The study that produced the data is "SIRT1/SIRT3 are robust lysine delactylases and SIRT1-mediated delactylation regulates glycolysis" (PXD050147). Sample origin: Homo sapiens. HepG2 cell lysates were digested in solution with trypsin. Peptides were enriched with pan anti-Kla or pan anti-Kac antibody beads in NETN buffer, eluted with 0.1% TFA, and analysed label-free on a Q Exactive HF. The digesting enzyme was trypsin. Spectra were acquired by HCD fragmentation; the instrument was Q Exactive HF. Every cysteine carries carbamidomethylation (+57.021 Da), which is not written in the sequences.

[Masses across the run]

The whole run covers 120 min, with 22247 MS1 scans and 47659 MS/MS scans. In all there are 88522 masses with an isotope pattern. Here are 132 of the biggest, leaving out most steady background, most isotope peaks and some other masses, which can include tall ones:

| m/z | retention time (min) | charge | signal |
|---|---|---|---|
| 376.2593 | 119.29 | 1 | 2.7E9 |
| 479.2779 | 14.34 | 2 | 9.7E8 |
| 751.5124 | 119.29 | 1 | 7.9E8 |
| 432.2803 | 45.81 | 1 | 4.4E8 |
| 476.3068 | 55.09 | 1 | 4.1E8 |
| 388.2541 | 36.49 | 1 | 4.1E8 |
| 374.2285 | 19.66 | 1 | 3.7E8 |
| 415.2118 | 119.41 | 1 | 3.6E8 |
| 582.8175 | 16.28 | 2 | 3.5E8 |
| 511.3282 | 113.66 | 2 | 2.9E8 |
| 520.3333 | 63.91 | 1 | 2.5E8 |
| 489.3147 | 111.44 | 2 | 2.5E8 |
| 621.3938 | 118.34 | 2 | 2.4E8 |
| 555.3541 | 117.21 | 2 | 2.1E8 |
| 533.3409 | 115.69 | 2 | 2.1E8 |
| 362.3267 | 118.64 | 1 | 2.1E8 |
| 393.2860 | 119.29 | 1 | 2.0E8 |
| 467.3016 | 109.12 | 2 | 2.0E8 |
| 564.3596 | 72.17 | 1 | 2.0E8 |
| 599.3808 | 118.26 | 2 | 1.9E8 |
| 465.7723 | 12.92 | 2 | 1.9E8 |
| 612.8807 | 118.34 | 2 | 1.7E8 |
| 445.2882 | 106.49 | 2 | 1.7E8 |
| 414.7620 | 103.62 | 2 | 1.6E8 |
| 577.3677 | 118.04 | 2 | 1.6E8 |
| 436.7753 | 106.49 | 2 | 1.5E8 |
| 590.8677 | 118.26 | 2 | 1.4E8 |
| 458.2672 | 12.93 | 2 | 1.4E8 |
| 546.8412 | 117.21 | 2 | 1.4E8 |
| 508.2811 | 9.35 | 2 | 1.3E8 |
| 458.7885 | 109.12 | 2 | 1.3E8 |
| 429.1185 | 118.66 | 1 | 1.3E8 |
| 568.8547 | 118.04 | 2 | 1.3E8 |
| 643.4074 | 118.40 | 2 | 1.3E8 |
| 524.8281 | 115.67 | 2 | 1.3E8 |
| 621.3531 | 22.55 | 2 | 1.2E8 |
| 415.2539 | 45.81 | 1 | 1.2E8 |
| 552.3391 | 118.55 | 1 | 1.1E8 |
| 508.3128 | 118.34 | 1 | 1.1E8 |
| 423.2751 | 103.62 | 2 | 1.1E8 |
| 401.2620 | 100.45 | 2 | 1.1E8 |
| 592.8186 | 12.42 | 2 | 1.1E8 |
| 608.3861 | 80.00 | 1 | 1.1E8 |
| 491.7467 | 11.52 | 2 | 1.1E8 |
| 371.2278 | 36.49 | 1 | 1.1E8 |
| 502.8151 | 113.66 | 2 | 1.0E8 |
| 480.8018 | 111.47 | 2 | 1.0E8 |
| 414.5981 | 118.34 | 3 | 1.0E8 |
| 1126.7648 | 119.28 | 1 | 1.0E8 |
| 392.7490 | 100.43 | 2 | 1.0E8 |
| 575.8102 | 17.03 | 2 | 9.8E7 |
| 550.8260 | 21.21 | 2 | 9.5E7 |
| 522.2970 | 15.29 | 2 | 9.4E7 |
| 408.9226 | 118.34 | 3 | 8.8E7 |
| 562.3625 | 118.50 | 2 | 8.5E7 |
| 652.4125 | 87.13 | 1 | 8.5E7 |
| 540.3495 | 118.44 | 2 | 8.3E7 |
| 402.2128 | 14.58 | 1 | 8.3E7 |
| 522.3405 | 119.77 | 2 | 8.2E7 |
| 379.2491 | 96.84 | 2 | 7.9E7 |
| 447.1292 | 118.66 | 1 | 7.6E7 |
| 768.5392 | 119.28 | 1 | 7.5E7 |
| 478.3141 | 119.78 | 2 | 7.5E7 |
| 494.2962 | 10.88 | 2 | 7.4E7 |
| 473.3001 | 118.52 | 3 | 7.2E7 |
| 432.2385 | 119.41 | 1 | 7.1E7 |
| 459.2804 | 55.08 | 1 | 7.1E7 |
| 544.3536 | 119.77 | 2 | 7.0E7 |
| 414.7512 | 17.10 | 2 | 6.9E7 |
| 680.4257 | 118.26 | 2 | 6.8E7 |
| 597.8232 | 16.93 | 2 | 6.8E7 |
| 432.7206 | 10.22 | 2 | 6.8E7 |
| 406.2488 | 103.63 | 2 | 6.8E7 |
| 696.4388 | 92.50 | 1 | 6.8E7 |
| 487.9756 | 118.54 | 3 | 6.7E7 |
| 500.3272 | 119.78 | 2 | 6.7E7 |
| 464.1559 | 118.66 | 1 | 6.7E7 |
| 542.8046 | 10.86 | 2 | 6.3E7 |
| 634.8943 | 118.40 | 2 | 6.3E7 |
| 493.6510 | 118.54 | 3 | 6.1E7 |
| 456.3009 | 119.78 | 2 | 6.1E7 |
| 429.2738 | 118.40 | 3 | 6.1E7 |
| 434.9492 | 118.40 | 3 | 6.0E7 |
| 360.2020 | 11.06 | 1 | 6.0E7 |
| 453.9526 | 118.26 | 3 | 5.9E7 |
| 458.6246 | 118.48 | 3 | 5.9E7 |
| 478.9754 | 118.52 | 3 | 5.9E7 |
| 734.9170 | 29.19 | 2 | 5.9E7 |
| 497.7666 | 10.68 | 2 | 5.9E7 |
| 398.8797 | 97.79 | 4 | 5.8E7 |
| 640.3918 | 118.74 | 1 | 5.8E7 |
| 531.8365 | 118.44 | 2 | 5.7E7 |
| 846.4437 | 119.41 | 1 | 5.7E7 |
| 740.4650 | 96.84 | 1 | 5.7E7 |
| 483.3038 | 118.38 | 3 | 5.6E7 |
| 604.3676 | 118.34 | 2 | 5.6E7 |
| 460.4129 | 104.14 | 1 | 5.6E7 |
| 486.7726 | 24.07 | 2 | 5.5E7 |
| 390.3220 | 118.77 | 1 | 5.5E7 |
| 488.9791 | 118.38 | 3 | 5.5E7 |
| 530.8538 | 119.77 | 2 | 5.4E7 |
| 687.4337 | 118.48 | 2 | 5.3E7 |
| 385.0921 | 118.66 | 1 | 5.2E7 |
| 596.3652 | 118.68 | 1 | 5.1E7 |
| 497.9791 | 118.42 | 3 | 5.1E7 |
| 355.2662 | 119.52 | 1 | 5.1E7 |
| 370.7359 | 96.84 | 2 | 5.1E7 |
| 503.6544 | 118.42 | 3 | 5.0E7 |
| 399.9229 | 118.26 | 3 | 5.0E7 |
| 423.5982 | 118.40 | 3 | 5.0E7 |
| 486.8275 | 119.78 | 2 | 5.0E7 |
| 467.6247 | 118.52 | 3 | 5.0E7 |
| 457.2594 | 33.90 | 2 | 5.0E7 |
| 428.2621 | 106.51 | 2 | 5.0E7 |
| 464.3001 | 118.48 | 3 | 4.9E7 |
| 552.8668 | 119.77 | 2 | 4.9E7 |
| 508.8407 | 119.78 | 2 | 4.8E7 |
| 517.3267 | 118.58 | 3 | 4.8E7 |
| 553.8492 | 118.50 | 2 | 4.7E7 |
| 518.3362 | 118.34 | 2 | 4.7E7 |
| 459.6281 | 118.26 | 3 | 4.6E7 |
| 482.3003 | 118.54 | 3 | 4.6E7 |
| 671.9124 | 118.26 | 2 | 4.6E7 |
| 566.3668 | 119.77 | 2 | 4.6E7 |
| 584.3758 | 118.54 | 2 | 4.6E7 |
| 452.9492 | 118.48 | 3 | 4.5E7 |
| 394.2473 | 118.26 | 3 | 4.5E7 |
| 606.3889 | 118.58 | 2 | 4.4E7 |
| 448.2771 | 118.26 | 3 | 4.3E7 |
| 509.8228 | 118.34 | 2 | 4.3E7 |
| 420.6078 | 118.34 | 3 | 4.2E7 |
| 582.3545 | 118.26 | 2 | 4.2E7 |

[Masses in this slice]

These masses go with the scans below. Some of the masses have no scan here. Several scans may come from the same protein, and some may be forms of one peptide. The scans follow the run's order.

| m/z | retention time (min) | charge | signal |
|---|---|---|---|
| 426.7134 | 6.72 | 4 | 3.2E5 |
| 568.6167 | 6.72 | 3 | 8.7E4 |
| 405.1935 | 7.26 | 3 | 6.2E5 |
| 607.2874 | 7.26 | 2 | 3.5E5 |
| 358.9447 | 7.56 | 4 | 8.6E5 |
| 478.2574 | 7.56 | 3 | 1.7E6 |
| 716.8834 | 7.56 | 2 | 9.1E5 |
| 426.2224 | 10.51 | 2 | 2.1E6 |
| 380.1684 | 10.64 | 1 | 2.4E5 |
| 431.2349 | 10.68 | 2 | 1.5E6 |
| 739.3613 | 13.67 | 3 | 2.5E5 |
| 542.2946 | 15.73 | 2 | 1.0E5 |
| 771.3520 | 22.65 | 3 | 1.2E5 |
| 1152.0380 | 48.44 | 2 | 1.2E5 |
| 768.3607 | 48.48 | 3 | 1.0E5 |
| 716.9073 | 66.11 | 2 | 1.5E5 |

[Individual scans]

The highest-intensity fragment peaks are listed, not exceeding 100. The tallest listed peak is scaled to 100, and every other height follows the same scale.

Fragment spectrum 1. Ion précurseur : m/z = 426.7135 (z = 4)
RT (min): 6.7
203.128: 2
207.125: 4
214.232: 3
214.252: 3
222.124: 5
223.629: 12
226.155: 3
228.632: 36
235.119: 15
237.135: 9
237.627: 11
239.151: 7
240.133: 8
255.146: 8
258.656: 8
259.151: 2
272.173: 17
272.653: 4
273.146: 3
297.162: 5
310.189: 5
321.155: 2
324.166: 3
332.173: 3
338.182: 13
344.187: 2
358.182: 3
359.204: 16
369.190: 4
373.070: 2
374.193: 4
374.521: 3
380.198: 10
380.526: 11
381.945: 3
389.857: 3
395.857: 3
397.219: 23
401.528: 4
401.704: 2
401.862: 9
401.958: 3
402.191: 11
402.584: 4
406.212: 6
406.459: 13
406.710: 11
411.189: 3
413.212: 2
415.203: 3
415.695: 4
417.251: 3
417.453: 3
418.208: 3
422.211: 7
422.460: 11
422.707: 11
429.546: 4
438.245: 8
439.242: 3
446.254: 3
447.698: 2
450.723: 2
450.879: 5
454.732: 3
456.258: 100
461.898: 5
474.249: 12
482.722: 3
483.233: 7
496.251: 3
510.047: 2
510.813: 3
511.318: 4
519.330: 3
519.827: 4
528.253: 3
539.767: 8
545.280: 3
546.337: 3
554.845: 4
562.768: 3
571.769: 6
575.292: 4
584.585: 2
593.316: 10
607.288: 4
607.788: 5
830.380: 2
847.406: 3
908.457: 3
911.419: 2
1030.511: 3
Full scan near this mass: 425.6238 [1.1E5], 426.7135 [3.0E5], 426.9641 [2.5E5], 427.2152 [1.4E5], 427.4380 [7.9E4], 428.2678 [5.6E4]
Peptide call: QKPHASM(ox)DK(lac)HPSPR (prob. 0.90)
Fragment ions:
| m/z | ion |
|---|---|
| 272.173 | y_2 |
| 359.204 | y_3 |
| 456.258 | y_4 |
| 228.632 | y_4(2+) |
| 593.316 | y_5 |
| 297.162 | y_5(2+) |
| 397.219 | y_6(2+) |
| 908.457 | y_7 |
| 454.732 | y_7(2+) |
| 528.253 | y_8(2+) |
| 571.769 | y_9(2+) |
| 607.288 | y_10(2+) |
| 450.879 | y_11(3+) |
| 483.233 | y_12(3+) |
| 911.419 | b_8 |
| 255.146 | y_2-NH3 |
| 438.245 | y_4-H2O |
| 496.251 | y_8-CH4SO(2+) |
| 539.767 | y_9-CH4SO(2+) |
| 562.768 | y_9-H2O(2+) |
| 575.292 | y_10-CH4SO(2+) |
| 239.151 | b_2-H2O |
| 240.133 | b_2-NH3 |
| 474.249 | b_4-NH3 |
| 237.135 | b_4-H2O(2+) |
| 237.627 | b_4-NH3(2+) |
| 545.280 | b_5-NH3 |
| 272.653 | b_5-H2O(2+) |
| 273.146 | b_5-NH3(2+) |
| 847.406 | b_8-CH4SO |
| 447.698 | b_8-NH3(2+) |
| 422.211 | precursor-H2O(4+) |
| 422.460 | precursor-NH3(4+) |
| 207.125 | int(PH-CO) |
| 226.155 | int(KP) |
| 235.119 | int(PH) |
| 310.189 | int(K(lac)H-CO) |
| 338.182 | int(K(lac)H) |
| 422.707 | precursor-NH3(4+) isotope |
| 607.788 | y_10(2+) isotope |

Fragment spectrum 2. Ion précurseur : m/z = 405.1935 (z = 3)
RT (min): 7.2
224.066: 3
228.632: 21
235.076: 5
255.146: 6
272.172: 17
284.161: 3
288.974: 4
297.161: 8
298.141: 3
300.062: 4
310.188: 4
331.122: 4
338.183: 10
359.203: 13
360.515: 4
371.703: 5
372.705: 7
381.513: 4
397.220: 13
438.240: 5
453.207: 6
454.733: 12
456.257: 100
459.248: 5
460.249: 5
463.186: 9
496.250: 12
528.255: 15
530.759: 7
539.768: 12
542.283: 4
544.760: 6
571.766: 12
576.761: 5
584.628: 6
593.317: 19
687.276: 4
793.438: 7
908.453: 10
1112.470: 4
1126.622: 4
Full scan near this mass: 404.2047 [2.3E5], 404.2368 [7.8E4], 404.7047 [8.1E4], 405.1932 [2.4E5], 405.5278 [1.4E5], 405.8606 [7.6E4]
Relative to scan 1, this peptide measures about 490.27 Da lighter. The peaks in common include that scan's y_4(2+), y_5, y_5(2+), y_6(2+), y_7, y_7(2+), y_8(2+) and y_9(2+).
Peptide call: ASM(ox)DK(lac)HPSPR (prob. 0.90)
Fragment ions:
| m/z | ion |
|---|---|
| 272.172 | y_2 |
| 359.203 | y_3 |
| 456.257 | y_4 |
| 228.632 | y_4(2+) |
| 593.317 | y_5 |
| 297.161 | y_5(2+) |
| 793.438 | y_6 |
| 397.220 | y_6(2+) |
| 908.453 | y_7 |
| 454.733 | y_7(2+) |
| 528.255 | y_8(2+) |
| 571.766 | y_9(2+) |
| 381.513 | y_9(3+) |
| 255.146 | y_2-NH3 |
| 496.250 | y_8-CH4SO(2+) |
| 539.768 | y_9-CH4SO(2+) |
| 463.186 | b_8-NH3(2+) |
| 235.076 | int(SM(ox)) |
| 310.188 | int(K(lac)H-CO) |
| 338.183 | int(K(lac)H) |
| 453.207 | int(DK(lac)H) |

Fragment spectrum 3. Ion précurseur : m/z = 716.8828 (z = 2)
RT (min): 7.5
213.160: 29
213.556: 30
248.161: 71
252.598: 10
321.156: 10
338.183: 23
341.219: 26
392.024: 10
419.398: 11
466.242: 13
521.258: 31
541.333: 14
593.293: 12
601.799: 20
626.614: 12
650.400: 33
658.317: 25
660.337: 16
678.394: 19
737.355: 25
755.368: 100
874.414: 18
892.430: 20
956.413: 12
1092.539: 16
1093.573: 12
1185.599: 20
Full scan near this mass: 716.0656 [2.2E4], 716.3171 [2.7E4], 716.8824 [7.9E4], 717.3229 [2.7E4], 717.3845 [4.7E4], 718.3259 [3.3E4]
Peptide call: IVQK(lac)HPHTGDTK (prob. 0.90)
Fragment ions:
| m/z | ion |
|---|---|
| 248.161 | y_2 |
| 521.258 | y_5 |
| 658.317 | y_6 |
| 755.368 | y_7 |
| 892.430 | y_8 |
| 1092.539 | y_9 |
| 660.337 | y_11(2+) |
| 213.160 | b_2 |
| 341.219 | b_3 |
| 541.333 | b_4 |
| 678.394 | b_5 |
| 1185.599 | b_10 |
| 737.355 | y_7-H2O |
| 874.414 | y_8-H2O |
| 601.799 | y_10-H2O(2+) |
| 650.400 | a_5 |
| 338.183 | int(K(lac)H) |
| 466.242 | int(QK(lac)H) |

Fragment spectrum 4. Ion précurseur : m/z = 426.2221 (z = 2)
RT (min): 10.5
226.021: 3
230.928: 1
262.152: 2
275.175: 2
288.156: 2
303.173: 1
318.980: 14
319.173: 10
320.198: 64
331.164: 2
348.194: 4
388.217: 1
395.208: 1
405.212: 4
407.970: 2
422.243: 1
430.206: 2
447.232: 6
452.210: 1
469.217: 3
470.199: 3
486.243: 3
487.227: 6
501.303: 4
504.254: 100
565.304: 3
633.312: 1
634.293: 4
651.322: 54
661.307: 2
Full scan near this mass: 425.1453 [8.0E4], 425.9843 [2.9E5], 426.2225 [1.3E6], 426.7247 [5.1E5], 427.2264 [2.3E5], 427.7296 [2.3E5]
Peptide call: K(lac)FGQGSR (prob. 0.90)
Fragment ions:
| m/z | ion |
|---|---|
| 262.152 | y_2 |
| 319.173 | y_3 |
| 447.232 | y_4 |
| 504.254 | y_5 |
| 651.322 | y_6 |
| 348.194 | b_2 |
| 405.212 | b_3 |
| 430.206 | y_4-NH3 |
| 486.243 | y_5-H2O |
| 487.227 | y_5-NH3 |
| 633.312 | y_6-H2O |
| 634.293 | y_6-NH3 |
| 331.164 | b_2-NH3 |
| 320.198 | a_2 |

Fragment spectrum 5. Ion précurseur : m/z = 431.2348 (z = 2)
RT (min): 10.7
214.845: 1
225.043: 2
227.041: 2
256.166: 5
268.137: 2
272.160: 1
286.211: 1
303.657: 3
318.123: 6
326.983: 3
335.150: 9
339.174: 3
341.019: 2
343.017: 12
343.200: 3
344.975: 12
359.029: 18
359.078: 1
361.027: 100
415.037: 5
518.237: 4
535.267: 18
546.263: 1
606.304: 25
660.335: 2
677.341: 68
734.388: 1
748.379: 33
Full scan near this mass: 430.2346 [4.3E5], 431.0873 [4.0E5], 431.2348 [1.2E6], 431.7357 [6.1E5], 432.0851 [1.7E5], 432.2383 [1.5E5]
Peptide call: LAAAK(lac)CR (prob. 0.65); or IAAAK(lac)CR (prob. 0.25)
Mass alone cannot separate the I and L versions.
Fragment ions for the leading candidate:
| m/z | ion |
|---|---|
| 335.150 | y_2 |
| 535.267 | y_3 |
| 606.304 | y_4 |
| 303.657 | y_4(2+) |
| 677.341 | y_5 |
| 339.174 | y_5(2+) |
| 748.379 | y_6 |
| 256.166 | b_3 |
| 318.123 | y_2-NH3 |
| 518.237 | y_3-NH3 |
| 272.160 | int(AK(lac)) |
| 343.200 | int(AAK(lac)) |

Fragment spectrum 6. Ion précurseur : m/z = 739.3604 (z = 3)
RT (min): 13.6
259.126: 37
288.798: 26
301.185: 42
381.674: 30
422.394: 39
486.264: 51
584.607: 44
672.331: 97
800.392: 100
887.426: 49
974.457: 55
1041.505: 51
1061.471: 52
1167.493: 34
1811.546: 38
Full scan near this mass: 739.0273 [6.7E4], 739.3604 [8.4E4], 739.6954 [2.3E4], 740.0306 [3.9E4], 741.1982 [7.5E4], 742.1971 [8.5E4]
Peptide call: KDPSK(lac)NQGGGLSSSGAGEGQGPK picked at isotope +1 (prob. 0.30); or K(lac)DPSKNQGGGLSSSGAGEGQGPK picked at isotope +1 (prob. 0.10); or something else (prob. 0.60)
Positional isomers that this scan does not fully resolve.
Fragment ions for the leading candidate:
| m/z | ion |
|---|---|
| 301.185 | y_3 |
| 486.264 | y_5 |
| 672.331 | y_7 |
| 800.392 | y_9 |
| 887.426 | y_10 |
| 974.457 | y_11 |
| 1061.471 | y_12 |
| 1041.505 | b_10 |

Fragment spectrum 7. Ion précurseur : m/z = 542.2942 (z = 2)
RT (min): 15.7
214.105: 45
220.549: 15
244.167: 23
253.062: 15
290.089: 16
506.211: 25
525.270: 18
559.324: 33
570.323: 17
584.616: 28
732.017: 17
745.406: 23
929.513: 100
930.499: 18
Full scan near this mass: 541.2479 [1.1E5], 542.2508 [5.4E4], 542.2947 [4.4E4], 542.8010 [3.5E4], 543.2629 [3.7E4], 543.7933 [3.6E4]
Peptide call: unknown

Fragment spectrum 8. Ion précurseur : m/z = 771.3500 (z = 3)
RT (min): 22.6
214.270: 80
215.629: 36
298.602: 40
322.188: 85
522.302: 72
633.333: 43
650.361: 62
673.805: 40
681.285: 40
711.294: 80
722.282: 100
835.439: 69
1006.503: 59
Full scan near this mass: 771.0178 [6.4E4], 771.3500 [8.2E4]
Peptide call: GSSGSPAHAESYSSGGGGQQK(lac)FR picked at isotope +1 (prob. 0.40); or something else (prob. 0.60)
Fragment ions:
| m/z | ion |
|---|---|
| 322.188 | y_2 |
| 522.302 | y_3 |
| 650.361 | y_4 |
| 835.439 | y_6 |
| 1006.503 | y_9 |
| 633.333 | y_4-NH3 |

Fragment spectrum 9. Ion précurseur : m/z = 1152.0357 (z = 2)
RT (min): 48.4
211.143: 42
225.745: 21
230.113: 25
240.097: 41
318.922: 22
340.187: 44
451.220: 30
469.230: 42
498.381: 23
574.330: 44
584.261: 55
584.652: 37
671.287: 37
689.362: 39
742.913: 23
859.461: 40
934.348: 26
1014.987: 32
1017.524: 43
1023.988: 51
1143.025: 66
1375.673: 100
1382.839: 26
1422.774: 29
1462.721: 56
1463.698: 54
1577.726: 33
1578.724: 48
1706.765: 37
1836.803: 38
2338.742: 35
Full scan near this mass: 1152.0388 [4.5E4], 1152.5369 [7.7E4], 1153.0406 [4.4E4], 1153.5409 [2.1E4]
Peptide call: QEPLEEDSPSSSSAGLDK(lac)AQR (prob. 0.40); or something else (prob. 0.60)
Fragment ions:
| m/z | ion |
|---|---|
| 574.330 | y_4 |
| 689.362 | y_5 |
| 859.461 | y_7 |
| 1017.524 | y_9 |
| 1375.673 | y_13 |
| 1462.721 | y_14 |
| 1577.726 | y_15 |
| 1706.765 | y_16 |
| 1014.987 | y_19-NH3(2+) |
| 240.097 | b_2-H2O |
| 451.220 | b_4-NH3 |
| 230.113 | a_2 |
| 1143.025 | precursor-H2O(2+) |
| 211.143 | int(PL) |
| 340.187 | int(EPL) |
| 469.230 | int(EPLE) |
| 671.287 | int(PLEEDS) |
| 1578.724 | y_15 isotope |

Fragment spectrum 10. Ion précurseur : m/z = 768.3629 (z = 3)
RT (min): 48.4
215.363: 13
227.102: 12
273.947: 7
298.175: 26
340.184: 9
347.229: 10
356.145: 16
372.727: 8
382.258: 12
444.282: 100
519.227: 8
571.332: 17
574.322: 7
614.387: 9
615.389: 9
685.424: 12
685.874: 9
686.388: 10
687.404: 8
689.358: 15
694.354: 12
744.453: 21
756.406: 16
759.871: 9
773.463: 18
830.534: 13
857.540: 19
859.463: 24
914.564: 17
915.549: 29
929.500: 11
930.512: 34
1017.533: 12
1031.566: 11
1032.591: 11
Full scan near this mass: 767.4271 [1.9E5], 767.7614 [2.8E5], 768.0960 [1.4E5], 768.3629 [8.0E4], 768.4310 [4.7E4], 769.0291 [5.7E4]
Peptide call: QEPLEEDSPSSSSAGLDK(lac)AQR (prob. 0.40); or something else (prob. 0.60)
Fragment ions:
| m/z | ion |
|---|---|
| 689.358 | y_5 |
| 859.463 | y_7 |
| 930.512 | y_8 |
| 1017.533 | y_9 |

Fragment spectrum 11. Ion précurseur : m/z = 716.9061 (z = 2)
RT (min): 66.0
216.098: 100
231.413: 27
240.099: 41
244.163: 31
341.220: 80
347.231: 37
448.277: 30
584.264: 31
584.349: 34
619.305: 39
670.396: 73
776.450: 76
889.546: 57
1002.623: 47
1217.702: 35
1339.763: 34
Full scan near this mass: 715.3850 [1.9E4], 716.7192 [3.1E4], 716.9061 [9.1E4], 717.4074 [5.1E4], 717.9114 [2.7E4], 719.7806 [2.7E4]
Peptide call: SQSQLLNTLTK(lac)K (prob. 0.60); or SQSQLLNTLTKK(lac) (prob. 0.15); or something else (prob. 0.25)
Positional isomers that this scan does not fully resolve.
Fragment ions for the leading candidate:
| m/z | ion |
|---|---|
| 347.231 | y_2 |
| 448.277 | y_3 |
| 776.450 | y_6 |
| 889.546 | y_7 |
| 1002.623 | y_8 |
| 1217.702 | y_10 |
| 216.098 | b_2 |
| 341.220 | int(LLN) |

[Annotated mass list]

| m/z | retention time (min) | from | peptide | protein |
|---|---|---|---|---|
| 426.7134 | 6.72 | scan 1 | QKPHASM(ox)DK(lac)HPSPR | DAP |
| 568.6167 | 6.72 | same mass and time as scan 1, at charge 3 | QKPHASM(ox)DK(lac)HPSPR | DAP |
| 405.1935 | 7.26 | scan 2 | ASM(ox)DK(lac)HPSPR | DAP |
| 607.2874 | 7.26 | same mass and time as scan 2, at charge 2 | ASM(ox)DK(lac)HPSPR | DAP |
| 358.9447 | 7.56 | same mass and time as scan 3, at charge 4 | IVQK(lac)HPHTGDTK | DAP |
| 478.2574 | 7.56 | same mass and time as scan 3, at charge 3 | IVQK(lac)HPHTGDTK | DAP |
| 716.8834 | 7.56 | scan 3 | IVQK(lac)HPHTGDTK | DAP |
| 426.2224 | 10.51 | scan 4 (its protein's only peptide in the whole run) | K(lac)FGQGSR | RPS29 (rests on one peptide) |
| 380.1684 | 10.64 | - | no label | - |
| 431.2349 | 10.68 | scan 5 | LAAAK(lac)CR (I or L uncertain) | FOSL2 (or a close relative) |
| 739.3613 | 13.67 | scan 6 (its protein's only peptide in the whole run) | KDPSK(lac)NQGGGLSSSGAGEGQGPK picked at isotope +1 (only a guess) | EPRS1, if the peptide is right (rests on one peptide) |
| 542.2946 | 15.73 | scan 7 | no label | - |
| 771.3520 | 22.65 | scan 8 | GSSGSPAHAESYSSGGGGQQK(lac)FR picked at isotope +1 (only a guess) | FOSL2, if the peptide is right |
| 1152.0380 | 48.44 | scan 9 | QEPLEEDSPSSSSAGLDK(lac)AQR (only a guess) | FOSL2, if the peptide is right |
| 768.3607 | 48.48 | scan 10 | QEPLEEDSPSSSSAGLDK(lac)AQR (only a guess) | FOSL2, if the peptide is right |
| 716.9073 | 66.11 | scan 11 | SQSQLLNTLTK(lac)K (uncertain) | UTP25, if the peptide is right |

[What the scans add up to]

- Scans 1, 2 and 3: 3 peptides of Death-associated protein 1 (DAP, P51397). These scans cover residues 26-37 and 80-93 of its 102 residues.